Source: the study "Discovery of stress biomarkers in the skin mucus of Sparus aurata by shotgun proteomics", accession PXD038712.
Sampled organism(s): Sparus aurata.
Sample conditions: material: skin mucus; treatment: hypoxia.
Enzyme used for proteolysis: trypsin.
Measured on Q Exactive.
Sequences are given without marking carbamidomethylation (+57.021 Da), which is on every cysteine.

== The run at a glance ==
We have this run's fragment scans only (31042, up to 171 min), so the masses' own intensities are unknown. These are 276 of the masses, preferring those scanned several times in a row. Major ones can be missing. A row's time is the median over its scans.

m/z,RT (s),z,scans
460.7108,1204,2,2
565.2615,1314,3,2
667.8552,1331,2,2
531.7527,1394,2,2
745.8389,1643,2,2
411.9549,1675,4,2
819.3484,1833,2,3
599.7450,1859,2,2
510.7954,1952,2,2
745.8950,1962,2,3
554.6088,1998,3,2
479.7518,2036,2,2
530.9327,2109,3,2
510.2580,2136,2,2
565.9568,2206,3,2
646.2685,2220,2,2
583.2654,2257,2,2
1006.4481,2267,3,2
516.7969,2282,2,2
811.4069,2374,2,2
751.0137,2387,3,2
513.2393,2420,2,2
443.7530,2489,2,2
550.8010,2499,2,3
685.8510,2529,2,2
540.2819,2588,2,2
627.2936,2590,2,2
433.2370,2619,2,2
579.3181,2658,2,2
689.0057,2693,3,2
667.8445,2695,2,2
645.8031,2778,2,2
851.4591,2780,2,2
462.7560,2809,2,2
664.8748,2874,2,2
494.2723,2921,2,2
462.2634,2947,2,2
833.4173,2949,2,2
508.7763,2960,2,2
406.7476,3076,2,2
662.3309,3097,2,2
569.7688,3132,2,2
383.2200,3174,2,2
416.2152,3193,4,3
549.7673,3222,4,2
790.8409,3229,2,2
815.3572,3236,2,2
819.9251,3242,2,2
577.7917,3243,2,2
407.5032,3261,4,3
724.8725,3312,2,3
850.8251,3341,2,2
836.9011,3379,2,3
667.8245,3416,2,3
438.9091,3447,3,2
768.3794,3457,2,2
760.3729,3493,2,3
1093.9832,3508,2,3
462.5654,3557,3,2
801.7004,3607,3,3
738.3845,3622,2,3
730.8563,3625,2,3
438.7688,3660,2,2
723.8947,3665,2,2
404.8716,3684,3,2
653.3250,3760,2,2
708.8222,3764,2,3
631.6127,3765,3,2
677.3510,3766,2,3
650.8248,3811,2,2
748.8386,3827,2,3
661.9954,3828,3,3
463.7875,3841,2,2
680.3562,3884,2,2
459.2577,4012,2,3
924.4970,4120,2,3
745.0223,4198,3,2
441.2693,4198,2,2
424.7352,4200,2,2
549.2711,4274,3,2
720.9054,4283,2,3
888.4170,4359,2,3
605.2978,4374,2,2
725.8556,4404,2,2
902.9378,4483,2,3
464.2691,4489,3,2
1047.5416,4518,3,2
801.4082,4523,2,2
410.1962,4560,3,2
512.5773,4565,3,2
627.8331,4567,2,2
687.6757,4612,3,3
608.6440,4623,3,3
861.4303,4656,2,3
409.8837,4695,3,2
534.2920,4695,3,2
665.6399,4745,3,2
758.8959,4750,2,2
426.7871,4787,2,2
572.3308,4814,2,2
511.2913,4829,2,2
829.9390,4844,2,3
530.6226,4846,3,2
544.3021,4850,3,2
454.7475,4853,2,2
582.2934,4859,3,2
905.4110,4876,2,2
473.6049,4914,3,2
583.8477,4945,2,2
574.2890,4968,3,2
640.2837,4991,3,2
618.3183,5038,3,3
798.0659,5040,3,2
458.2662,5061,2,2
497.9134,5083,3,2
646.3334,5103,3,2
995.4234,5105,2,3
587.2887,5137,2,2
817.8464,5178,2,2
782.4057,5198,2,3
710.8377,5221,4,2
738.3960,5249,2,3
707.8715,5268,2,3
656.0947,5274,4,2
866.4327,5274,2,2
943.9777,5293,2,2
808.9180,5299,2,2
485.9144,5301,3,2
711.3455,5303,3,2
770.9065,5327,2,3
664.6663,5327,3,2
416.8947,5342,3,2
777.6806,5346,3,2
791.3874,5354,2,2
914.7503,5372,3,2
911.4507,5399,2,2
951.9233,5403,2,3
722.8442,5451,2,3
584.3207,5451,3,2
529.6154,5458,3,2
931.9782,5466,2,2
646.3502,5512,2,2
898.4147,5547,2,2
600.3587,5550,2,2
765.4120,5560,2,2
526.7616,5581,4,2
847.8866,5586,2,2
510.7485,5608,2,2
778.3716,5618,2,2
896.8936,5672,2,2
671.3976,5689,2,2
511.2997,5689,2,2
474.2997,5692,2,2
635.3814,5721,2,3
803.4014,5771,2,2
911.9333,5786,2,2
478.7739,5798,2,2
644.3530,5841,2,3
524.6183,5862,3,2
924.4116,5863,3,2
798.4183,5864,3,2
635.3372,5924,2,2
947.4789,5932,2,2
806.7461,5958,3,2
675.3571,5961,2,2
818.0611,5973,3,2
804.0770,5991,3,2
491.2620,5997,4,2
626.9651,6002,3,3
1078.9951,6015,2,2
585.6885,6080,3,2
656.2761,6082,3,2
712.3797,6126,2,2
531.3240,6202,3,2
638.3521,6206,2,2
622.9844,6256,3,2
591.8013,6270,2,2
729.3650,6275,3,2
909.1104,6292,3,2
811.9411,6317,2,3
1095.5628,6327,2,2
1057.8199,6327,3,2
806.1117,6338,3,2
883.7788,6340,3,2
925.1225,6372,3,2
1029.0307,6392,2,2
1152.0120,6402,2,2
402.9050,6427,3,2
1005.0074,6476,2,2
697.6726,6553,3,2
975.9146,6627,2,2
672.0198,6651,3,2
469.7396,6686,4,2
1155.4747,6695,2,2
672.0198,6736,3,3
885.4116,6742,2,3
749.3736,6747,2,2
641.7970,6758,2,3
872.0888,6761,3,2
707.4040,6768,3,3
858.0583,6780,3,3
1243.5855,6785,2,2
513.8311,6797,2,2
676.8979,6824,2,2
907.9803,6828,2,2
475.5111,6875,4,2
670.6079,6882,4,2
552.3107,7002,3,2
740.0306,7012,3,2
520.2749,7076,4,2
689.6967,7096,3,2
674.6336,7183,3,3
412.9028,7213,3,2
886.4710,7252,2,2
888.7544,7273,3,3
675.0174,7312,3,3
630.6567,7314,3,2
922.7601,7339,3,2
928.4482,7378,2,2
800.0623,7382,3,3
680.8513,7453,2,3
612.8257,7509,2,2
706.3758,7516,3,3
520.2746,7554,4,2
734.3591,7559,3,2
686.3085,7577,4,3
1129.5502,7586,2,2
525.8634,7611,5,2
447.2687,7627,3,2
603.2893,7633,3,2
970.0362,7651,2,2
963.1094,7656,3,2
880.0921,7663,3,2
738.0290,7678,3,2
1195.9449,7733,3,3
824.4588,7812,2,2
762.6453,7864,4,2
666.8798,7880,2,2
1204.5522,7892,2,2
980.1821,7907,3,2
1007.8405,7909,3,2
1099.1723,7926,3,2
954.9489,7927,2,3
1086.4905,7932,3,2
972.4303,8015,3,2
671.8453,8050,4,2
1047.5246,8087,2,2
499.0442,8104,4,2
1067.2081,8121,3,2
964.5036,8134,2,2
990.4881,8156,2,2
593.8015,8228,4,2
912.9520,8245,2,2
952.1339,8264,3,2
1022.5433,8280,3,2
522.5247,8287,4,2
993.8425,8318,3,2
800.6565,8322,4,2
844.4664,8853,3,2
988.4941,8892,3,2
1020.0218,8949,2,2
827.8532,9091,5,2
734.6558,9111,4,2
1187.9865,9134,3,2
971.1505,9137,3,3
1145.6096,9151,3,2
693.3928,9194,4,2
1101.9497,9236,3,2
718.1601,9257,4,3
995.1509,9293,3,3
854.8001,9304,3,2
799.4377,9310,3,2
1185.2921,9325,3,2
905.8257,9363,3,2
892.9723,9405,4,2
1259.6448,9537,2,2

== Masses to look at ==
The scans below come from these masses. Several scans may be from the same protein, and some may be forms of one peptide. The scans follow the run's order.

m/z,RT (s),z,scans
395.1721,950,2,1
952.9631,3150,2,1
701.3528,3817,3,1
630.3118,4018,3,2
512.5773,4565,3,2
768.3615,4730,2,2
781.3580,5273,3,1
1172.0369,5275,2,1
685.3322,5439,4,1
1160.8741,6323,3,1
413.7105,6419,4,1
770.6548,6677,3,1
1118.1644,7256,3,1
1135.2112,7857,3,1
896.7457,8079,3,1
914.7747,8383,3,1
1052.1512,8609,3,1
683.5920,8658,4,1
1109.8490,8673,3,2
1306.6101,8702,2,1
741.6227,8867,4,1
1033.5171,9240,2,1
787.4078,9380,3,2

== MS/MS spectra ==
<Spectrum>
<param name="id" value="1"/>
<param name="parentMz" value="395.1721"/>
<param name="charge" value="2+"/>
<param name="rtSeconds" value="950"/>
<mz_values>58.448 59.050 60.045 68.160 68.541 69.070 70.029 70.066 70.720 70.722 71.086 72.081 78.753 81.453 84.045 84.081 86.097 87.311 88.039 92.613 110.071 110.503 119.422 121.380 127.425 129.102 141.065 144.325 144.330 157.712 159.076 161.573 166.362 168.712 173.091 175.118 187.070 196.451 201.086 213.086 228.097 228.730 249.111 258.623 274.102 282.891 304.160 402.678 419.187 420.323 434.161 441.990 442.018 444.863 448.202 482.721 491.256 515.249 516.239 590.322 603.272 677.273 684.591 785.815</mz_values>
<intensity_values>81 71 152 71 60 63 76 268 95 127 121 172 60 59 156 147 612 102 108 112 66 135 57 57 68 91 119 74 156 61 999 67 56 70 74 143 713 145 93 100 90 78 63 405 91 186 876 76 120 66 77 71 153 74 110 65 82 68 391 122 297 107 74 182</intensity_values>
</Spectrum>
Peptide matches: {"DASPDER": "98%"}
Protein: Scinderin like a (scinla, A0A671V110)
Labelled peaks: Imm-S at 60.045 | Imm-P at 70.066 | Imm-E-H2O at 84.045 | a1 at 88.039 | a2 at 159.076 | y1 at 175.118 | b2 at 187.070 | int(PD) at 213.086 | y4++ at 258.623 | b3 at 274.102 | y2 at 304.160 | y3 at 419.187 | y4 at 516.239 | y5 at 603.272

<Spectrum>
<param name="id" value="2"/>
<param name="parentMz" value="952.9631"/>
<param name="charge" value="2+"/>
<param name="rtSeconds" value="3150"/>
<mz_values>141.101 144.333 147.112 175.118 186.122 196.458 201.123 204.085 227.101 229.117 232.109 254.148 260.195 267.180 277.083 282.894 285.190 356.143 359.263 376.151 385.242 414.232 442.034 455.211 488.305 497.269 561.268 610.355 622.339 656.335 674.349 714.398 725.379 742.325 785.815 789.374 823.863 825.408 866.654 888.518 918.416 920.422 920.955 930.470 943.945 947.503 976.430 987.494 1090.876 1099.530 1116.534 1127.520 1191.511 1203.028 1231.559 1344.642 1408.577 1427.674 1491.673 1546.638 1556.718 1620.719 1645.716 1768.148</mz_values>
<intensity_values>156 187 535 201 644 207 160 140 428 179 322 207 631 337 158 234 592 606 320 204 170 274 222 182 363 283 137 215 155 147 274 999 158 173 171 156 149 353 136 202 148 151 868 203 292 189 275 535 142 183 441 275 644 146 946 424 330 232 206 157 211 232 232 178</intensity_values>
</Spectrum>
Peptide matches: {"GKVEM[+15.9949]IDEGSEPEEVIK": "99%"}
Protein: Scinderin like a (scinla, A0A671V110)
Labelled peaks: y1 at 147.112 | b2 at 186.122 | int(VE-CO) at 201.123 | int(EP) at 227.101 | int(VE) at 229.117 | y2 at 260.195 | b3-H2O at 267.180 | int(EM[+15.9949]) at 277.083 | b3 at 285.190 | int(EPE) at 356.143 | y3 at 359.263 | int(VEM[+15.9949]) at 376.151 | b4 at 414.232 | int(PEEV) at 455.211 | y4 at 488.305 | b5-CH4SO at 497.269 | b5 at 561.268 | b6-CH4SO at 610.355 | b6-H2O at 656.335 | b6 at 674.349 | y6 at 714.398 | b7-CH4SO at 725.379 | b7 at 789.374 | b8 at 918.416 | precursor-CH4SO++ at 920.955 | y8 at 930.470 | precursor-H2O++ at 943.945 | y9 at 987.494 | y10 at 1116.534 | b11-CH4SO at 1127.520 | b11 at 1191.511 | y11 at 1231.559 | y12 at 1344.642 | y13-CH4SO at 1427.674 | y13 at 1491.673 | b14 at 1546.638 | y14-CH4SO at 1556.718 | y14 at 1620.719 | b15 at 1645.716

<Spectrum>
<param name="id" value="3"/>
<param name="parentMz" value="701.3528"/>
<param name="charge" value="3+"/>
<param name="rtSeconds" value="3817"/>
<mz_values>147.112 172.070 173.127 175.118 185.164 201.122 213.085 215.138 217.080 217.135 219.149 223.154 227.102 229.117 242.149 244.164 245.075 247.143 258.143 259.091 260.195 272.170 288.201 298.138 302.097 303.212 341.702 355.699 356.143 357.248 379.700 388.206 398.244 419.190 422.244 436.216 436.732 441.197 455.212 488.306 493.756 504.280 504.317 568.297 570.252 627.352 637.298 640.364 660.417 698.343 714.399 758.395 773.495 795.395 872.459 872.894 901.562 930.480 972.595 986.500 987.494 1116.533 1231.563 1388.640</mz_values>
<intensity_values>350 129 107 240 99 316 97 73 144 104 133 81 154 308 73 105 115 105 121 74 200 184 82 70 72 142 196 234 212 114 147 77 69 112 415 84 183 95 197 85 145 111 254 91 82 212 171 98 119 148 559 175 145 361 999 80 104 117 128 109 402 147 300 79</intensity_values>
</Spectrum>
Relative to scan 2, this peptide measures about 197.12 Da heavier. The peaks in common include that scan's y1, y2, y4, y6, y8, y9, y10 and y11. Shifted by that mass: scan 2's b5 to 758.395 (b7 here), b7 to 986.500 (b9 here), b11 to 1388.640 (b13 here).
Peptide matches: {"GRGKVEMIDEGSEPEEVIK": "99%"}
Protein: Scinderin like a (scinla, A0A671V110)
Labelled peaks: y1 at 147.112 | y2 at 260.195 | int(DEG) at 302.097 | int(EPE) at 356.143 | b7++ at 379.700 | int(PEEV) at 455.212 | y4 at 488.306 | b9++ at 493.756 | int(PEEVI) at 568.297 | b6 at 627.352 | y6 at 714.399 | b7 at 758.395 | y8 at 930.480 | b9 at 986.500 | y9 at 987.494 | y10 at 1116.533 | y11 at 1231.563 | b13 at 1388.640
Likely interfering peptide: GNEEAQIFRPLK, charge 2, m/z 701.38; its peaks: b2 at 172.070 | y3 at 357.248 | y5 at 660.417 | y6 at 773.495 | y7 at 901.562 | y8 at 972.595

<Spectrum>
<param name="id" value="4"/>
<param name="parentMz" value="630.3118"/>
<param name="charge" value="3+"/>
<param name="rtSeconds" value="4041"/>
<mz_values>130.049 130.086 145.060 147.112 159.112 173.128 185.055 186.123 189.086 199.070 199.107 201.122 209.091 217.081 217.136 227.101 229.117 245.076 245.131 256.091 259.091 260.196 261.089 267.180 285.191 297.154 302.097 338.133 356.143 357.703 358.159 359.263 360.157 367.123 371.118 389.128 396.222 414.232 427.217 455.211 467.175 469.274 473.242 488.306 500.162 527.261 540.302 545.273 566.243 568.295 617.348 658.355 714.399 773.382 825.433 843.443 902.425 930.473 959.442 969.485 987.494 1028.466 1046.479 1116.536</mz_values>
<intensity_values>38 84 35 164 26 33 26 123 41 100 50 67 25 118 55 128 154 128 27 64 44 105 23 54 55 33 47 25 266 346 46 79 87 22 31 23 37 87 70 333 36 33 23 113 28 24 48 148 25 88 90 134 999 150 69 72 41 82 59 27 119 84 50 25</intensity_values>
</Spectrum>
Against scan 2, the neutral mass is about 16.00 Da lighter. The peaks in common include that scan's y1, y2, y3, y4, y6, y8, y9 and y10. Shifted by that mass: scan 2's b5 to 545.273, b6 to 658.355, b7 to 773.382, b8 to 902.425.
Peptide matches: {"GKVEMIDEGSEPEEVIK": "99%"}
Protein: Scinderin like a (scinla, A0A671V110)
Labelled peaks: y1-NH3 at 130.086 | int(GS) at 145.060 | y1 at 147.112 | b2 at 186.123 | int(SE-CO) at 189.086 | int(SE-H2O) at 199.070 | b4-NH3++ at 199.107 | int(VE-CO) at 201.122 | int(EP-H2O) at 209.091 | int(SE) at 217.081 | int(MI-CO) at 217.136 | int(EP) at 227.101 | int(VE) at 229.117 | int(DE) at 245.076 | int(MI) at 245.131 | int(EE) at 259.091 | y2 at 260.196 | int(EM) at 261.089 | b3-H2O at 267.180 | b3 at 285.191 | int(DEG) at 302.097 | int(EPE-H2O) at 338.133 | int(EPE) at 356.143 | y6++ at 357.703 | int(IDE) at 358.159 | y3 at 359.263 | int(VEM) at 360.157 | int(DEGS) at 389.128 | b4-H2O at 396.222 | b4 at 414.232 | int(PEEV) at 455.211 | int(VEMI) at 473.242 | y4 at 488.306 | b5-H2O at 527.261 | b5 at 545.273 | int(PEEVI) at 568.295 | y5 at 617.348 | b6 at 658.355 | y6 at 714.399 | b7 at 773.382 | y7-H2O at 825.433 | y7 at 843.443 | b8 at 902.425 | y8 at 930.473 | b9 at 959.442 | y9-H2O at 969.485 | y9 at 987.494 | b10-H2O at 1028.466 | b10 at 1046.479 | y10 at 1116.536

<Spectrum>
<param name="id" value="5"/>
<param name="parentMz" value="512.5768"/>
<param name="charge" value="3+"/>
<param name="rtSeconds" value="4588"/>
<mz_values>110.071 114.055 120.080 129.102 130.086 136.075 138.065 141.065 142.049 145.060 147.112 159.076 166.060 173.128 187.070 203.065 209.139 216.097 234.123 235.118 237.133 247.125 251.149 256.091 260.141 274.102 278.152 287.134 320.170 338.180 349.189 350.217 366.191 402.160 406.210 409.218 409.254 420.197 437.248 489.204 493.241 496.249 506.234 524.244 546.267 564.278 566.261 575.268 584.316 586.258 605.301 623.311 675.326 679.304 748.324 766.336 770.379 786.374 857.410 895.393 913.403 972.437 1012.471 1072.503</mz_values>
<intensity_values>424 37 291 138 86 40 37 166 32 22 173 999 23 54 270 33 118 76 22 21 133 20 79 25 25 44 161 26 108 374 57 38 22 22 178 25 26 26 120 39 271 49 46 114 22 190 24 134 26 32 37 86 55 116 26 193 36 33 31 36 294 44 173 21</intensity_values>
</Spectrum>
Peptide matches: {"DASLHVFSDASGAMK": "99%"}
Protein: Scinderin like a (scinla, A0A671V110)
Labelled peaks: Imm-H at 110.071 | Imm-F at 120.080 | y1-H2O at 129.102 | y1-NH3 at 130.086 | int(SG) at 145.060 | y1 at 147.112 | a2 at 159.076 | b2 at 187.070 | int(SD) at 203.065 | int(HV-CO) at 209.139 | int(ASG) at 216.097 | int(HV) at 237.133 | y5++ at 247.125 | int(LH) at 251.149 | b3-H2O at 256.091 | y2-H2O at 260.141 | b3 at 274.102 | y2 at 278.152 | int(ASGA) at 287.134 | int(SLH-H2O) at 320.170 | int(SLH) at 338.180 | y3 at 349.189 | int(LHV) at 350.217 | y4 at 406.210 | int(ASLH) at 409.218 | int(SLHV) at 437.248 | y5 at 493.241 | a5 at 496.249 | b5-H2O at 506.234 | b5 at 524.244 | y6-H2O at 546.267 | y6 at 564.278 | y11-H2O++ at 566.261 | y11++ at 575.268 | b6-H2O at 605.301 | b6 at 623.311 | y13++ at 675.326 | y7 at 679.304 | y8-H2O at 748.324 | y8 at 766.336 | b7 at 770.379 | b8 at 857.410 | y9-H2O at 895.393 | y9 at 913.403 | b9 at 972.437 | y10 at 1012.471

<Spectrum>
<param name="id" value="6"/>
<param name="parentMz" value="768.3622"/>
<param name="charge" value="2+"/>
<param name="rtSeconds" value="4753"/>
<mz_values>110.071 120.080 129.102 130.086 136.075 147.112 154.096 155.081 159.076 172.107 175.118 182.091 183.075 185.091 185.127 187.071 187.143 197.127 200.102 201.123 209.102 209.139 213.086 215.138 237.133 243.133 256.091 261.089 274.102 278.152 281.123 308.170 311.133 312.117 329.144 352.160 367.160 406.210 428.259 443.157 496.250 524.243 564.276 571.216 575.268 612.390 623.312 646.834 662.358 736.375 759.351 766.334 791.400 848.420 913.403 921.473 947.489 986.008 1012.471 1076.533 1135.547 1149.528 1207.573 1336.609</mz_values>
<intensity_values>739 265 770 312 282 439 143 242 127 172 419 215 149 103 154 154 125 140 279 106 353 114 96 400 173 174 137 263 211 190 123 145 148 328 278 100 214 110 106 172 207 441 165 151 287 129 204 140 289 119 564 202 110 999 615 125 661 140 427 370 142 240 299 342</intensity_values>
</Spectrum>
Same neutral mass as scan 5, at another charge, but 3 min later. Recurring here: scan 5's y1, y2, y4, y6, y8, y9, y10 and y11++.
Peptide matches: {"DASLHVFSDASGAMK": "99%"}
Protein: Scinderin like a (scinla, A0A671V110)
Labelled peaks: Imm-H at 110.071 | Imm-F at 120.080 | y1-H2O at 129.102 | y1-NH3 at 130.086 | y1 at 147.112 | a2 at 159.076 | b2 at 187.071 | b3-H2O at 256.091 | b3 at 274.102 | y2 at 278.152 | y4 at 406.210 | a5 at 496.250 | b5 at 524.243 | y6 at 564.276 | y11++ at 575.268 | b6 at 623.312 | precursor-H2O++ at 759.351 | y8 at 766.334 | y9 at 913.403 | y10 at 1012.471 | y11 at 1149.528

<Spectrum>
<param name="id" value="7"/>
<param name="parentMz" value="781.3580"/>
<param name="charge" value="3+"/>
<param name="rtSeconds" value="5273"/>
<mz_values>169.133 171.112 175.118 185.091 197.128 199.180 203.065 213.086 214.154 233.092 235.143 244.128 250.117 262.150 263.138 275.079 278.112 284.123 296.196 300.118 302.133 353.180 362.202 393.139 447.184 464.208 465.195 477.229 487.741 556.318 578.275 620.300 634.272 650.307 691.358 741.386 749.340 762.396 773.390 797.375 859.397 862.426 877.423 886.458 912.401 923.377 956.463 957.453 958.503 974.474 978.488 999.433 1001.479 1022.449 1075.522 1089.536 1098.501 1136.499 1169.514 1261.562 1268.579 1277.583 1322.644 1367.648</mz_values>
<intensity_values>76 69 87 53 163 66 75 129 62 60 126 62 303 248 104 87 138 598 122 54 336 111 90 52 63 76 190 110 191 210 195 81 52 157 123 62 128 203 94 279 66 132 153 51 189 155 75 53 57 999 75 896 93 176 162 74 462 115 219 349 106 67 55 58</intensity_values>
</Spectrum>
Peptide matches: {"NYDKVEICNMTPDALTDNTK": "99%"}
Protein: Calpain 9 (CAPN9, A0A671TLG5)
Labelled peaks: int(PD-CO) at 185.091 | int(PD) at 213.086 | int(DK) at 244.128 | a2 at 250.117 | int(CN) at 275.079 | b2 at 278.112 | int(PDA) at 284.123 | y3 at 362.202 | b3 at 393.139 | y4 at 477.229 | y9++ at 487.741 | y5 at 578.275 | b5 at 620.300 | b10++ at 634.272 | y6 at 691.358 | b6 at 749.340 | y7 at 762.396 | b7 at 862.426 | y8 at 877.423 | y9-H2O at 956.463 | y9-NH3 at 957.453 | y9 at 974.474 | b8 at 1022.449 | y10 at 1075.522 | b9 at 1136.499
Likely interfering peptide: AVIFEDCAVPVANR, charge 2, m/z 780.90; its peaks: b2 at 171.112 | y1 at 175.118 | y5 at 556.318 | y8 at 886.458 | y9 at 1001.479 | y11 at 1277.583

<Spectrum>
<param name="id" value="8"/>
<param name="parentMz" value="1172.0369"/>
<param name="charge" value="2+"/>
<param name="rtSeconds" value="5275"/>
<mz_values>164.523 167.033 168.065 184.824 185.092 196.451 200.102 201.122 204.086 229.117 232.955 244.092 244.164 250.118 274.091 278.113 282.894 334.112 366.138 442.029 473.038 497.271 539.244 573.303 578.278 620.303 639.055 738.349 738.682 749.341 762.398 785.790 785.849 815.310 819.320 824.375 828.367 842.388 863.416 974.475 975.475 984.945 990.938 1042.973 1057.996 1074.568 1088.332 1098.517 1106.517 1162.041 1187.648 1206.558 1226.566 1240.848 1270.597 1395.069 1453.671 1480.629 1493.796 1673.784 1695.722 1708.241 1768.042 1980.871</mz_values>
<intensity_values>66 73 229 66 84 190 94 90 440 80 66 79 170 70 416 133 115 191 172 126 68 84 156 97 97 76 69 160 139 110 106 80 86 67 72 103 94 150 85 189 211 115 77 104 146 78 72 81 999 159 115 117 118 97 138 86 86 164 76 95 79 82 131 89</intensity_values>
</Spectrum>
Peptide matches: {"NYDKVEICNMTPDALTDNTK selected as M+1": "99%"}
Protein: Calpain 9 (CAPN9, A0A671TLG5)
Labelled peaks: a2 at 250.118 | b2 at 278.113 | y5 at 578.278 | b5 at 620.303 | b6 at 749.341 | y7 at 762.398 | y9 at 974.475 | y17++ at 975.475 | b17++ at 990.938 | y11 at 1206.558 | y13 at 1480.629 | b17 at 1980.871

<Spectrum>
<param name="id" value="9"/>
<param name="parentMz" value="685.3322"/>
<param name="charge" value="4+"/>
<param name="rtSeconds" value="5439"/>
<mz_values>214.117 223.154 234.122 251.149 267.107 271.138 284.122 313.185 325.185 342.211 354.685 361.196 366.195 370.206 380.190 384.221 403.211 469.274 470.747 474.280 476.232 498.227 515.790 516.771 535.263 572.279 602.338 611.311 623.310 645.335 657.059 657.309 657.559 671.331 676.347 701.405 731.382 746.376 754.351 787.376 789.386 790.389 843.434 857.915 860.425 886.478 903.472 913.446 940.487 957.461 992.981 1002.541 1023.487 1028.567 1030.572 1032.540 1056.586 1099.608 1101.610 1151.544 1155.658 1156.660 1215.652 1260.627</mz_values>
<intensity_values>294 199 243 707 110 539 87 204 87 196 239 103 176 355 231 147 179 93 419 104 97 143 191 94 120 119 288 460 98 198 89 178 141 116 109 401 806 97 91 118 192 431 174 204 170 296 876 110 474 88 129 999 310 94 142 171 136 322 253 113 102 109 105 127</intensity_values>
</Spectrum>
Peptide matches: {"LHETAAMAAQHSMVDDGSGKVQIWR": "99%"}
Protein: Scinderin like a (scinla, A0A671V110)
Labelled peaks: a2 at 223.154 | b2 at 251.149 | int(AAQ) at 271.138 | y8+++ at 325.185 | y2 at 361.196 | b3 at 380.190 | y3 at 474.280 | y9++ at 515.790 | y15+++ at 572.279 | y4 at 602.338 | b6 at 623.310 | y24++++ at 657.059 | y24++++ iso1 at 657.309 | y24++++ iso2 at 657.559 | y5 at 701.405 | b7 at 754.351 | y14++ at 789.386 | y15++ at 857.915 | y17++ at 957.461 | y18++ at 992.981 | y9 at 1030.572 | y11 at 1260.627

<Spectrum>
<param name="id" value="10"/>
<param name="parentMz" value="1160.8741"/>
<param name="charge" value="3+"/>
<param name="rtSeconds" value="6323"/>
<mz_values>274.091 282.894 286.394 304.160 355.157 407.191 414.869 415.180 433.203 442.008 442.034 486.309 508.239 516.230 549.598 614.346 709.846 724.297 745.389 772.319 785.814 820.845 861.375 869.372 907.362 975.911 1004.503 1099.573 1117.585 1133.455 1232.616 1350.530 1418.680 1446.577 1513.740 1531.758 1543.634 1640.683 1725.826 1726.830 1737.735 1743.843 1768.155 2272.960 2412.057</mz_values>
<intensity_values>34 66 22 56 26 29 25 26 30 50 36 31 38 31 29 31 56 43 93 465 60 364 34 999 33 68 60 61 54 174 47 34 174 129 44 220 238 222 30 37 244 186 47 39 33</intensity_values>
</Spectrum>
Peptide matches: {"KATALEMGTTIDADLPDPPPPSEPEEESEEER": "90%"}
Protein: Calpain 9 (CAPN9, A0A671TLG5)
Labelled peaks: y2 at 304.160 | int(PDPP) at 407.191 | int(IDAD) at 415.180 | y3 at 433.203 | int(PPPSE) at 508.239 | b6 at 614.346 | b14++ at 709.846 | b7 at 745.389 | y13++ at 772.319 | y14++ at 820.845 | y15++ at 869.372 | y7 at 907.362 | b10 at 1004.503 | b11-H2O at 1099.573 | b11 at 1117.585 | y9 at 1133.455 | b12 at 1232.616 | b14 at 1418.680 | y12 at 1446.577 | b15-H2O at 1513.740 | b15 at 1531.758 | y13 at 1543.634 | y14 at 1640.683 | b17-H2O at 1725.826 | b17-NH3 at 1726.830 | y15 at 1737.735 | b17 at 1743.843

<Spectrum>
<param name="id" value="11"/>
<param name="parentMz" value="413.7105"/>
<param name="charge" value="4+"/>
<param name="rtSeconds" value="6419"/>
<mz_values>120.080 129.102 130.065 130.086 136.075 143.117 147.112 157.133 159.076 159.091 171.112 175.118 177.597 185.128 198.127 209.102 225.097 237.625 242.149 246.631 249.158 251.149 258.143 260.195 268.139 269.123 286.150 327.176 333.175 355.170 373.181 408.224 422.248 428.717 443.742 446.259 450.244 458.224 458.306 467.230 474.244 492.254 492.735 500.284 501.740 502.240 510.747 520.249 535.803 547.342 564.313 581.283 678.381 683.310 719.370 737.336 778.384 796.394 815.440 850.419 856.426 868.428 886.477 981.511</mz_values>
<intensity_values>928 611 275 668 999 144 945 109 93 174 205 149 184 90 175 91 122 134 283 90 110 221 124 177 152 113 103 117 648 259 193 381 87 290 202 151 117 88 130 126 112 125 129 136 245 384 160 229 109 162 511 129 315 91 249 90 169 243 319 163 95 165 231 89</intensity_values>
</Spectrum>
Peptide matches: {"ERSFYLHSWLGEK": "99%"}
Protein: Scinderin like a (scinla, A0A671V110)
Labelled peaks: Imm-F at 120.080 | y1-H2O at 129.102 | y1-NH3 at 130.086 | Imm-Y at 136.075 | y1 at 147.112 | Imm-W at 159.091 | int(HS) at 225.097 | int(LH) at 251.149 | y2-H2O at 258.143 | b2-H2O at 268.139 | b2-NH3 at 269.123 | b2 at 286.150 | y3 at 333.175 | b3-H2O at 355.170 | b3 at 373.181 | y7++ at 428.717 | y4 at 446.259 | b7-H2O++ at 458.224 | b7++ at 467.230 | a4 at 492.254 | b8-H2O++ at 501.740 | b4-H2O at 502.240 | b8++ at 510.747 | b4 at 520.249 | b5 at 683.310 | y6 at 719.370 | b6-H2O at 778.384 | b6 at 796.394 | y7 at 856.426
Likely interfering peptide: LGALAHMSSLLK, charge 3, m/z 414.24; its peaks: b2 at 171.112 | b3 at 242.149 | y2 at 260.195 | y5 at 547.342 | y6 at 678.381 | y7 at 815.440 | b9 at 868.428 | y8 at 886.477 | b10 at 981.511

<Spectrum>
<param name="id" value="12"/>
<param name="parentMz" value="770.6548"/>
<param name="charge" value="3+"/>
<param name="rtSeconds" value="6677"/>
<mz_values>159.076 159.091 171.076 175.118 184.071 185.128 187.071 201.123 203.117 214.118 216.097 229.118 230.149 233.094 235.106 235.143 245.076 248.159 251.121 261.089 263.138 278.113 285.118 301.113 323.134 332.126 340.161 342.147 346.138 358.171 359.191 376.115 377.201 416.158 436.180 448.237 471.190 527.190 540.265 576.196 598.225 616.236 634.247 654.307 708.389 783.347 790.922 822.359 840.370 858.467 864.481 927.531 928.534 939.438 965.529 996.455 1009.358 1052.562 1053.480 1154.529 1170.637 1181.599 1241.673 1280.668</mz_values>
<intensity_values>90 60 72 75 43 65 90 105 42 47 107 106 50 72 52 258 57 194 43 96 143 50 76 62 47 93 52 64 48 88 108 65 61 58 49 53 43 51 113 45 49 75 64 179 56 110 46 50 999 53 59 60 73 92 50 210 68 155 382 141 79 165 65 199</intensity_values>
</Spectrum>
Peptide matches: {"GGSTMEAMEDFTGGVGENYETK": "99%"}
Protein: Calpain 9 (CAPN9, A0A671TLG5)
Labelled peaks: int(TG) at 159.076 | b3-H2O at 184.071 | int(GE) at 187.071 | int(GGV) at 214.118 | int(TGG) at 216.097 | y2-H2O at 230.149 | int(TM) at 233.094 | int(ED) at 245.076 | y2 at 248.159 | int(ME) at 261.089 | int(NY) at 278.113 | b4-H2O at 285.118 | int(GEN) at 301.113 | int(MEA) at 332.126 | y3-H2O at 359.191 | int(MED) at 376.115 | y3 at 377.201 | b5-H2O at 416.158 | y4 at 540.265 | b7-H2O at 616.236 | b7 at 634.247 | y5 at 654.307 | y6 at 783.347 | y7-H2O at 822.359 | y7 at 840.370 | y8 at 939.438 | y9 at 996.455 | b10 at 1009.358 | y10 at 1053.480 | y11 at 1154.529

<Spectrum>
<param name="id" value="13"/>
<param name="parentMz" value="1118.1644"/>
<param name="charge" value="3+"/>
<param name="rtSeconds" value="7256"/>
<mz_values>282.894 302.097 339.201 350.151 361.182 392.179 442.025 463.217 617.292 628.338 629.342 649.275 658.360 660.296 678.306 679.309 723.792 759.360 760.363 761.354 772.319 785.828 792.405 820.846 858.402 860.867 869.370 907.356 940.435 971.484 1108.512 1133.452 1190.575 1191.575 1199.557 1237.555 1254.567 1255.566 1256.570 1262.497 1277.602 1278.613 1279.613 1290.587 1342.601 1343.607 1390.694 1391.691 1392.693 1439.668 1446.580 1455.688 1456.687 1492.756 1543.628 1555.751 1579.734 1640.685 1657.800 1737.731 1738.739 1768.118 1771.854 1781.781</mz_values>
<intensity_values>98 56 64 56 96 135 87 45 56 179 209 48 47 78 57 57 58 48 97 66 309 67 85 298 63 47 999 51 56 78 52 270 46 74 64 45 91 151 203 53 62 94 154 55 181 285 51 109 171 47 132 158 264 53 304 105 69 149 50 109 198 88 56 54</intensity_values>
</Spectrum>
Against scan 10, this peptide measures about 128.13 Da lighter. Shared peaks include that scan's y9, y12, y13, y13++, y14, y14++, y15 and y15++.
Peptide matches: {"ATALEMGTTIDADLPDPPPPSEPEEESEEER": "90%"}
Protein: Calpain 9 (CAPN9, A0A671TLG5)
Labelled peaks: int(DAD) at 302.097 | b4-H2O at 339.201 | b6 at 617.292 | y5 at 649.275 | y12++ at 723.792 | y13++ at 772.319 | y14++ at 820.846 | b9-H2O at 858.402 | y15++ at 869.370 | y7 at 907.356 | b10-H2O at 971.484 | y9 at 1133.452 | y10 at 1262.497 | b13 at 1290.587 | y12 at 1446.580 | y13 at 1543.628 | y14 at 1640.685 | y15 at 1737.731 | y15 iso1 at 1738.739

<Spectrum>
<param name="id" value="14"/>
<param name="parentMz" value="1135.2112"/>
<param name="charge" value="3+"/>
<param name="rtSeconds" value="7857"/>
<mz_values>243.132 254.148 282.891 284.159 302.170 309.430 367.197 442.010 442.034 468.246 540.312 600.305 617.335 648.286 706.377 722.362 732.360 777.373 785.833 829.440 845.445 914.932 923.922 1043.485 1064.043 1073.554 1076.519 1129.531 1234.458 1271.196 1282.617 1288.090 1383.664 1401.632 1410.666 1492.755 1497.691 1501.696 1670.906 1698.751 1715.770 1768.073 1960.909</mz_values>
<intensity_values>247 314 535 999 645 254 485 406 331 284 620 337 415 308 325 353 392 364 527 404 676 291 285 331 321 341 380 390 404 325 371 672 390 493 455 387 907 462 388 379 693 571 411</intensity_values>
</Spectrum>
Peptide matches: {"TTVVADKNPFQQNMLSMSECYILDNGGNKK selected as M+1": "90%"}
Protein: Scinderin like a (scinla, A0A671V110)
Labelled peaks: b3-H2O at 284.159 | b3 at 302.170 | y6-NH3 at 600.305 | y6 at 617.335 | b13++ at 722.362 | y7 at 732.360 | b8 at 829.440 | y8 at 845.445 | y16++ at 914.932 | b10 at 1073.554 | y12 at 1410.666 | y13 at 1497.691 | y26++ at 1501.696 | y15-NH3 at 1698.751 | y15 at 1715.770

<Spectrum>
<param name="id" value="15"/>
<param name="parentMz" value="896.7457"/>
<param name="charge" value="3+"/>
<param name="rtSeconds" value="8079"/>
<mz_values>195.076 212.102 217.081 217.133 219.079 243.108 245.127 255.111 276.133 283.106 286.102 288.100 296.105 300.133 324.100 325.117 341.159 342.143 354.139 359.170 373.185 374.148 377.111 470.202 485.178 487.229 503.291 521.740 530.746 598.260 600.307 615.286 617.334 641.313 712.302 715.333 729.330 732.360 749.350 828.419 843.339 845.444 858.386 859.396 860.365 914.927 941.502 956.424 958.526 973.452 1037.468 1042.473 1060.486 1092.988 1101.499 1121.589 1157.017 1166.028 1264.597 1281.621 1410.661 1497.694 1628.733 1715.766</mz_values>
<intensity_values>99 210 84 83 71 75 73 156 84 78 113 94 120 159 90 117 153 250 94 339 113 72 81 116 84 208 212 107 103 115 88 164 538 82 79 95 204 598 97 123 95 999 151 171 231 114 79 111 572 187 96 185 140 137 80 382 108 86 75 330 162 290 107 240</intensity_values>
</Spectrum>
Peptide matches: {"NPFQQNMLSMSECYILDNGGNKK": "98%"}
Protein: Scinderin like a (scinla, A0A671V110)
Labelled peaks: b2-NH3 at 195.076 | b2 at 212.102 | int(SE) at 217.081 | int(PF-CO) at 217.133 | int(SM) at 219.079 | int(QN) at 243.108 | int(PF) at 245.127 | int(FQ) at 276.133 | int(CY-CO) at 296.105 | int(CY) at 324.100 | b3-H2O at 341.159 | b3-NH3 at 342.143 | b3 at 359.170 | int(PFQ) at 373.185 | int(QNM) at 374.148 | int(SEC) at 377.111 | b4-NH3 at 470.202 | b4 at 487.229 | y5 at 503.291 | b5-NH3 at 598.260 | y6-NH3 at 600.307 | b5 at 615.286 | y6 at 617.334 | y11++ at 641.313 | b6-NH3 at 712.302 | y7-NH3 at 715.333 | b6 at 729.330 | y7 at 732.360 | y13++ at 749.350 | y8-NH3 at 828.419 | b7-NH3 at 843.339 | y8 at 845.444 | y15++ at 858.386 | b7 at 860.365 | y16++ at 914.927 | y9-NH3 at 941.502 | b8-NH3 at 956.424 | y9 at 958.526 | b8 at 973.452 | y18++ at 1037.468 | b9-H2O at 1042.473 | b9 at 1060.486 | y19-NH3++ at 1092.988 | y19++ at 1101.499 | y10 at 1121.589 | y20-NH3++ at 1157.017 | y11-NH3 at 1264.597 | y11 at 1281.621 | y12 at 1410.661 | y13 at 1497.694 | y14 at 1628.733 | y15 at 1715.766

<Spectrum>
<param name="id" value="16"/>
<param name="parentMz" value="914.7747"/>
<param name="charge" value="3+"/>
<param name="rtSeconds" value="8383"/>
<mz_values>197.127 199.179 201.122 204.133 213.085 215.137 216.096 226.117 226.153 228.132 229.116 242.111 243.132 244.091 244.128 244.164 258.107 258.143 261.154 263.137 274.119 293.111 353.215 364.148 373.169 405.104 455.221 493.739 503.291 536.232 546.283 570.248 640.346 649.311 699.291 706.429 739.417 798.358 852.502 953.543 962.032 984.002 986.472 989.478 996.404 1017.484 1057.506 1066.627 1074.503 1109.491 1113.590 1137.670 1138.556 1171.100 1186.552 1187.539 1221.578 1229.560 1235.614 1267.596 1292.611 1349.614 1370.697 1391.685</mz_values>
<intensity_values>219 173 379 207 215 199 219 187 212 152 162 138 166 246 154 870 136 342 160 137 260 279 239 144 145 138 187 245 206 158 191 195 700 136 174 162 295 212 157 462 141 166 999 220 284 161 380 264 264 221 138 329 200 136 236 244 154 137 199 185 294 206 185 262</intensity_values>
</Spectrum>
Peptide matches: {"KEGLDMETIGFAVYEAPDEVDQVGK selected as M+2": "90%"}
Protein: Calpain 9 (CAPN9, A0A671TLG5)
Labelled peaks: y2 at 204.133 | b2 at 258.143 | b5-H2O++ at 263.137 | int(YEA) at 364.148 | y9++ at 493.739 | y5 at 546.283 | y9 at 986.472 | b9 at 1017.484 | y10 at 1057.506 | b10 at 1074.503 | y11 at 1186.552 | b11 at 1221.578 | b12 at 1292.611 | y12 at 1349.614 | b13 at 1391.685

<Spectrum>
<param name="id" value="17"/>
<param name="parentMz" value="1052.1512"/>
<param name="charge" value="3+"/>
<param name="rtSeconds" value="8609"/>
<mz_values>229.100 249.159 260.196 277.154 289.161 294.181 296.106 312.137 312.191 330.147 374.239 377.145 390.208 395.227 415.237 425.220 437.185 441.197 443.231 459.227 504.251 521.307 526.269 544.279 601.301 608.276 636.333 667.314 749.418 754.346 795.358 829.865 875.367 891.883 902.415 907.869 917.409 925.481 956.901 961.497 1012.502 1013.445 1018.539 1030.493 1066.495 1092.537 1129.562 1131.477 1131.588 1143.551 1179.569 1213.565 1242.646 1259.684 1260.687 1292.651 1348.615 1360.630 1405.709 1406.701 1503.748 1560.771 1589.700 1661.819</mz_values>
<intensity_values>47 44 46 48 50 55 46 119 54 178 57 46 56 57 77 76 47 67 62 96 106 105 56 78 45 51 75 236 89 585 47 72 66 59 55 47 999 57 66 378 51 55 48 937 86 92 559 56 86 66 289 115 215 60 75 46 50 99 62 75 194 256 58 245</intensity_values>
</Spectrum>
Peptide matches: {"VLMDPSTHGQFFGGDCYLVLYSYNTGGR": "99%"}
Protein: Scinderin like a (scinla, A0A671V110)
Labelled peaks: int(YL-CO) at 249.159 | int(YL) at 277.154 | y3 at 289.161 | int(FGGD) at 377.145 | y4 at 390.208 | int(CYL) at 437.185 | b4 at 459.227 | y5 at 504.251 | int(PSTHGQ) at 608.276 | y6 at 667.314 | y7 at 754.346 | b15++ at 795.358 | b16++ at 875.367 | y8 at 917.409 | b17++ at 956.901 | b18++ at 1013.445 | y9 at 1030.493 | b10 at 1066.495 | y10 at 1129.562 | b11 at 1213.565 | y11 at 1242.646 | y24++ at 1348.615 | b12 at 1360.630 | y12 at 1405.709 | y12 iso1 at 1406.701 | b15 at 1589.700

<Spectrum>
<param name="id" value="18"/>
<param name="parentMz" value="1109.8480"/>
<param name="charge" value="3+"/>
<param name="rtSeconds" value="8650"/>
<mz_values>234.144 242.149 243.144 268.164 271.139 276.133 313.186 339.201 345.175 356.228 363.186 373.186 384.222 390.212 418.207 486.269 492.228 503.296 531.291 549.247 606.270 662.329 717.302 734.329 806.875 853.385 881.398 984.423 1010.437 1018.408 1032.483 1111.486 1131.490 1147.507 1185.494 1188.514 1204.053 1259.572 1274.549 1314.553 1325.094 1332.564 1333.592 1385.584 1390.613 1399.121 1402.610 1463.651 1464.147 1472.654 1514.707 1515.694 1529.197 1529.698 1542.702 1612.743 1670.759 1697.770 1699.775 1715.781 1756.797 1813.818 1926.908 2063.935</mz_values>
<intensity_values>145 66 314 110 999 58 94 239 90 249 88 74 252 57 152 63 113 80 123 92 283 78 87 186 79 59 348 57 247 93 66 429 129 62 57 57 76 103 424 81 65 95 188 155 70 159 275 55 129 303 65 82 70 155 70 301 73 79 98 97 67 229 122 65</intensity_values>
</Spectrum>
Peptide matches: {"GAAAIFMMQLDDHLGGSPIQYTEFQNEESK": "99%"}
Protein: Scinderin like a (scinla, A0A671V110)
Labelled peaks: y2 at 234.144 | int(QL) at 242.149 | a4 at 243.144 | b4 at 271.139 | int(FQ) at 276.133 | int(PIQ) at 339.201 | y3-H2O at 345.175 | a5 at 356.228 | y3 at 363.186 | int(MQL) at 373.186 | b5 at 384.222 | y4 at 492.228 | a6 at 503.296 | b6 at 531.291 | y5 at 606.270 | b7 at 662.329 | y6-NH3 at 717.302 | y6 at 734.329 | y13++ at 806.875 | y7 at 881.398 | y8 at 1010.437 | y18++ at 1032.483 | y9 at 1111.486 | y20++ at 1147.507 | y21++ at 1204.053 | y22-NH3++ at 1259.572 | y10 at 1274.549 | y23-NH3++ at 1325.094 | y23++ at 1333.592 | y11-NH3 at 1385.584 | y24-NH3++ at 1390.613 | y24++ at 1399.121 | y11 at 1402.610 | y25-H2O++ at 1463.651 | y25-NH3++ at 1464.147 | y25++ at 1472.654 | b14 at 1514.707 | y12 at 1515.694 | y26++ at 1529.197 | y26++ iso1 at 1529.698 | y13 at 1612.743 | b17-H2O at 1697.770 | y14 at 1699.775 | b17 at 1715.781 | y15 at 1756.797 | y16 at 1813.818 | y17 at 1926.908

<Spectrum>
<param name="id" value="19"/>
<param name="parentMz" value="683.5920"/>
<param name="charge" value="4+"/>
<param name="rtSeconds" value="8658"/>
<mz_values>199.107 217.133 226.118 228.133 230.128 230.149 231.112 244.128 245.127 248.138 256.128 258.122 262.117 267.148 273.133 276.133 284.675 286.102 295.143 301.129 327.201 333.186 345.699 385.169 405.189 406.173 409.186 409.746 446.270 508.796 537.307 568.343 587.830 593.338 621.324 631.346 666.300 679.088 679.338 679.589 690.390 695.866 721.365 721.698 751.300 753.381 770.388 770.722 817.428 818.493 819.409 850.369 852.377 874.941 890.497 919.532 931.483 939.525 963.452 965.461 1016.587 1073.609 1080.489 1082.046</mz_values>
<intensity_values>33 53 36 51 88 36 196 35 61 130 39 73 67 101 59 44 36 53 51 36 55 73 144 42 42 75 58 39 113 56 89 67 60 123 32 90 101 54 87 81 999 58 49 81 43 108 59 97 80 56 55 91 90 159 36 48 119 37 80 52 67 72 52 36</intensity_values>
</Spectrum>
Peptide matches: {"QFFFNWLDKDESTGPTKPFITGR": "99%"}
Protein: Scinderin like a (scinla, A0A671V110)
Labelled peaks: int(PT) at 199.107 | int(PF-CO) at 217.133 | int(TK) at 230.149 | int(DK) at 244.128 | int(PF) at 245.127 | a2 at 248.138 | int(TGP) at 256.128 | b2-H2O at 258.122 | int(FN) at 262.117 | int(FF-CO) at 267.148 | int(NW-CO) at 273.133 | b2 at 276.133 | int(FF) at 295.143 | int(NW) at 301.129 | int(PTK) at 327.201 | y3 at 333.186 | y6++ at 345.699 | b3-H2O at 405.189 | b3-NH3 at 406.173 | int(FFN) at 409.186 | y7++ at 409.746 | y4 at 446.270 | y9++ at 508.796 | y10++ at 537.307 | y11++ at 587.830 | y5 at 593.338 | y17+++ at 621.324 | y12++ at 631.346 | b5-H2O at 666.300 | precursor-H2O++++ at 679.088 | precursor-NH3++++ at 679.338 | precursor-NH3++++ iso1 at 679.589 | y6 at 690.390 | y13++ at 695.866 | y19+++ at 721.365 | y19+++ iso1 at 721.698 | y14++ at 753.381 | y20+++ at 770.388 | y20+++ iso1 at 770.722 | y15++ at 817.428 | y21+++ at 819.409 | b6-H2O at 852.377 | y16++ at 874.941 | y8 at 919.532 | y17++ at 931.483 | b7-H2O at 965.461 | y9 at 1016.587 | y10 at 1073.609 | b8-H2O at 1080.489

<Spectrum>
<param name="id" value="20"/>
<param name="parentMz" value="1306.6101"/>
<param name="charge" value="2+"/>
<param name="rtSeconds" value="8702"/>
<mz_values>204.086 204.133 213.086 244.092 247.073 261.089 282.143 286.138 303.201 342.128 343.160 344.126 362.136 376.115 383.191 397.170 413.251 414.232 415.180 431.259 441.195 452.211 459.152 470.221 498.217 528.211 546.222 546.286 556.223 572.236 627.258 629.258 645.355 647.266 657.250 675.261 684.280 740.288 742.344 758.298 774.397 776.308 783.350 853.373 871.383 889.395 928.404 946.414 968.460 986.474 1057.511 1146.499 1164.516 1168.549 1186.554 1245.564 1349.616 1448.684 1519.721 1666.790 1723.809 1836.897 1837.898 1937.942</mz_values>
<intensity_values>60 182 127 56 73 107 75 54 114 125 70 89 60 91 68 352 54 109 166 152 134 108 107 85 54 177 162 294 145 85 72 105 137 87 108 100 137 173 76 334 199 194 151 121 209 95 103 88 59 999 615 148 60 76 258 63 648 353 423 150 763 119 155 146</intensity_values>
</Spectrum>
Peptide matches: {"EGLDMETIGFAVYEAPDEVDQVGK": "99%"}
Protein: Calpain 9 (CAPN9, A0A671TLG5)
Labelled peaks: y2 at 204.133 | int(PD) at 213.086 | int(DQ) at 244.092 | int(DM) at 247.073 | int(ME) at 261.089 | b3-H2O at 282.143 | int(GLD) at 286.138 | y3 at 303.201 | int(PDE) at 342.128 | int(VDQ) at 343.160 | int(MET-H2O) at 344.126 | int(MET) at 362.136 | int(DME) at 376.115 | b4-H2O at 397.170 | y4-H2O at 413.251 | y4-NH3 at 414.232 | b4 at 415.180 | y4 at 431.259 | int(PDEV) at 441.195 | b5-H2O at 528.211 | b5 at 546.222 | y5 at 546.286 | int(PDEVD) at 556.223 | y6 at 645.355 | a6 at 647.266 | b6-H2O at 657.250 | b6 at 675.261 | int(PDEVDQ) at 684.280 | b7-H2O at 758.298 | y7 at 774.397 | b7 at 776.308 | b8-H2O at 871.383 | b8 at 889.395 | b9-H2O at 928.404 | b9 at 946.414 | y9-H2O at 968.460 | y9 at 986.474 | y10 at 1057.511 | b11-H2O at 1146.499 | b11 at 1164.516 | y11-H2O at 1168.549 | y11 at 1186.554 | y12 at 1349.616 | y13 at 1448.684 | y14 at 1519.721 | y15 at 1666.790 | y17 at 1836.897 | y17 iso1 at 1837.898 | y18 at 1937.942

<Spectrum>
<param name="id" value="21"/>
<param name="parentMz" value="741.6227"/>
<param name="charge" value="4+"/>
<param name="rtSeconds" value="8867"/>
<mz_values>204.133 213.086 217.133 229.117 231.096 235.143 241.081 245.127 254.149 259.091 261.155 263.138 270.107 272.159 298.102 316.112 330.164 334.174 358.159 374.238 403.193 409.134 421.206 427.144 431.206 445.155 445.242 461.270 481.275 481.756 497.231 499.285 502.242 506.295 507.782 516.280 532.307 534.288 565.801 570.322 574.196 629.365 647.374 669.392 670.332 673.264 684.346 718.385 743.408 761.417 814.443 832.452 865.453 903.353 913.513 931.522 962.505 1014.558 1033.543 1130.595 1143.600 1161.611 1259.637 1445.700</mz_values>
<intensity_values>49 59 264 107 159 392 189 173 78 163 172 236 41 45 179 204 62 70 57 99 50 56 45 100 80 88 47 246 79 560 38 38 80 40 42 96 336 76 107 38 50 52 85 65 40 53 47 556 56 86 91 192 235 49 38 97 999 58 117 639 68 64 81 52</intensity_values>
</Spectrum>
Peptide matches: {"YVASLLGGAVTEVEEGEEPAPFWASLGGK": "99%"}
Protein: a variant or close relative of Scinderin like a (scinla, A0A671V110)
Labelled peaks: y2 at 204.133 | int(TE-H2O) at 213.086 | int(EV) at 229.117 | int(TE) at 231.096 | a2 at 235.143 | int(EE-H2O) at 241.081 | b2-H2O at 245.127 | int(ASL-H2O) at 254.149 | int(EE) at 259.091 | y3 at 261.155 | b2 at 263.138 | int(ASL) at 272.159 | int(EEG-H2O) at 298.102 | int(EEG) at 316.112 | int(VTE) at 330.164 | b3 at 334.174 | int(EVE) at 358.159 | y4 at 374.238 | b4-H2O at 403.193 | b4 at 421.206 | int(PFW) at 431.206 | int(EEGE) at 445.155 | y5 at 461.270 | y9++ at 481.756 | int(APFW) at 502.242 | a5 at 506.295 | b5-H2O at 516.280 | y6 at 532.307 | b5 at 534.288 | y11++ at 565.801 | b6-H2O at 629.365 | b6 at 647.374 | int(PAPFWA) at 670.332 | y7 at 718.385 | b8-H2O at 743.408 | b8 at 761.417 | b9-H2O at 814.443 | b9 at 832.452 | y8 at 865.453 | b10-H2O at 913.513 | b10 at 931.522 | y9 at 962.505 | b11-H2O at 1014.558 | y10 at 1033.543 | y11 at 1130.595 | b12-H2O at 1143.600 | b12 at 1161.611 | y12 at 1259.637 | y14 at 1445.700

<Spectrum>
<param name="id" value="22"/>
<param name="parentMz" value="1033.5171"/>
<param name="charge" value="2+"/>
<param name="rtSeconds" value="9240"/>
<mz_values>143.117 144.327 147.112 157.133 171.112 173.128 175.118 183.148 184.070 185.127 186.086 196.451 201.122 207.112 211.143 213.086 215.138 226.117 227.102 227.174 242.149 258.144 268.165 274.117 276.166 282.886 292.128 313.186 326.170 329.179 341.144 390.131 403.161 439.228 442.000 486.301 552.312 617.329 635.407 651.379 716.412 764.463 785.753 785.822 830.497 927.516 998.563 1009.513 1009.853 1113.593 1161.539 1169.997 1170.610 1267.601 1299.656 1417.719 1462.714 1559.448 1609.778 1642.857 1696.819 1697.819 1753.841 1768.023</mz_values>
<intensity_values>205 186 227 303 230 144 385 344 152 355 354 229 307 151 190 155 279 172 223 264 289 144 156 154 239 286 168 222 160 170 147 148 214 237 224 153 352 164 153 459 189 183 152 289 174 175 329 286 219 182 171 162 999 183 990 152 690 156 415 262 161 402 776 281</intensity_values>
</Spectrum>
Peptide matches: {"ALQGSFYEGDAYIVLYTR": "99%"}
Protein: Scinderin like a (scinla, A0A671V110)
Labelled peaks: a2 at 157.133 | y1 at 175.118 | b2 at 185.127 | int(QG) at 186.086 | int(LQ) at 242.149 | int(GSF-H2O) at 274.117 | y2 at 276.166 | int(GSF) at 292.128 | b3 at 313.186 | y3 at 439.228 | y4 at 552.312 | y5 at 651.379 | y6 at 764.463 | y8 at 998.563 | y9 at 1113.593 | y10 at 1170.610 | y11 at 1299.656 | y12 at 1462.714 | y13 at 1609.778 | y14 at 1696.819 | y15 at 1753.841

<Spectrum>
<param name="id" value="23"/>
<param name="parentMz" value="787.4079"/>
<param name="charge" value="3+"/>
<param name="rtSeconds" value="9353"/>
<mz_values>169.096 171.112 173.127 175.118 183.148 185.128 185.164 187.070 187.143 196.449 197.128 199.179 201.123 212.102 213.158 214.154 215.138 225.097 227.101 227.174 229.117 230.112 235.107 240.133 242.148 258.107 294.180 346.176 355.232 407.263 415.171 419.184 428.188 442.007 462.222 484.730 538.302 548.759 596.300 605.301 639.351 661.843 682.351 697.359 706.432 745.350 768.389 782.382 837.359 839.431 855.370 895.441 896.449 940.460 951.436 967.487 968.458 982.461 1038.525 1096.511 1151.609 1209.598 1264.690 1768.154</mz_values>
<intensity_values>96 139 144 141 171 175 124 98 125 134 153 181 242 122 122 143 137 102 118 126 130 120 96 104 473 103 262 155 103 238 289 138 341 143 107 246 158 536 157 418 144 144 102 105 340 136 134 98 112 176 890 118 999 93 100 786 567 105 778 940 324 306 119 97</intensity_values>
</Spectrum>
Peptide matches: {"NYHPNTQIQILAAGAETMLFK": "99%"}
Protein: Scinderin like a (scinla, A0A671V110)
Labelled peaks: int(LA) at 185.128 | int(IL-CO) at 199.179 | int(PN) at 212.102 | int(QI-CO) at 214.154 | int(IL) at 227.174 | int(TQ) at 230.112 | int(QI) at 242.148 | int(GAE) at 258.107 | y2 at 294.180 | int(TML) at 346.176 | int(IQI) at 355.232 | y3 at 407.263 | b3 at 415.171 | b7-H2O++ at 419.184 | b7++ at 428.188 | b8++ at 484.730 | y4 at 538.302 | b9++ at 548.759 | b10-H2O++ at 596.300 | b10++ at 605.301 | y5 at 639.351 | b11++ at 661.843 | int(PNTQIQ) at 682.351 | b12++ at 697.359 | y6 at 768.389 | b7-H2O at 837.359 | y7 at 839.431 | b7 at 855.370 | y8 at 896.449 | a8 at 940.460 | b8-NH3 at 951.436 | y9 at 967.487 | b8 at 968.458 | y10 at 1038.525 | b9 at 1096.511 | y11 at 1151.609 | b10 at 1209.598 | y12 at 1264.690

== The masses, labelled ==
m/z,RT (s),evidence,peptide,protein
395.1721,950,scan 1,DASPDER,scinla
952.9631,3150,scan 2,GKVEM[+15.9949]IDEGSEPEEVIK,scinla
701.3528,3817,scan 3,GRGKVEMIDEGSEPEEVIK,scinla
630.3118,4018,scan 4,GKVEMIDEGSEPEEVIK,scinla
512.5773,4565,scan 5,DASLHVFSDASGAMK,scinla
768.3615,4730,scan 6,DASLHVFSDASGAMK,scinla
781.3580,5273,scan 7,NYDKVEICNMTPDALTDNTK,CAPN9
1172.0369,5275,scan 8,NYDKVEICNMTPDALTDNTK selected as M+1,CAPN9
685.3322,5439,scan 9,LHETAAMAAQHSMVDDGSGKVQIWR,scinla
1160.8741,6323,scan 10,KATALEMGTTIDADLPDPPPPSEPEEESEEER,CAPN9
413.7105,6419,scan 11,ERSFYLHSWLGEK,scinla
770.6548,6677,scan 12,GGSTMEAMEDFTGGVGENYETK,CAPN9
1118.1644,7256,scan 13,ATALEMGTTIDADLPDPPPPSEPEEESEEER,CAPN9
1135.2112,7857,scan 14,TTVVADKNPFQQNMLSMSECYILDNGGNKK selected as M+1,scinla
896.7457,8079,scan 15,NPFQQNMLSMSECYILDNGGNKK,scinla
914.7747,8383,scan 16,KEGLDMETIGFAVYEAPDEVDQVGK selected as M+2,CAPN9
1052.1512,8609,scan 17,VLMDPSTHGQFFGGDCYLVLYSYNTGGR,scinla
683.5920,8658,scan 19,QFFFNWLDKDESTGPTKPFITGR,scinla
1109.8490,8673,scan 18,GAAAIFMMQLDDHLGGSPIQYTEFQNEESK,scinla
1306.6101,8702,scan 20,EGLDMETIGFAVYEAPDEVDQVGK,CAPN9
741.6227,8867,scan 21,YVASLLGGAVTEVEEGEEPAPFWASLGGK,a variant or close relative of scinla
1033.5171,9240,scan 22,ALQGSFYEGDAYIVLYTR,scinla
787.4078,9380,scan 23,NYHPNTQIQILAAGAETMLFK,scinla

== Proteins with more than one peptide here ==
- Scans 1, 2, 3, 4, 5, 6, 9, 11, 14, 15, 17, 18, 19, 21, 22 and 23: 14 peptides of Scinderin like a (scinla, A0A671V110) or of its close relatives.
- Scans 7, 8, 10, 12, 13, 16 and 20: 6 peptides of Calpain 9 (CAPN9, A0A671TLG5). These scans cover residues 185-206, 322-341, 405-429 and 485-516 of its 685 residues.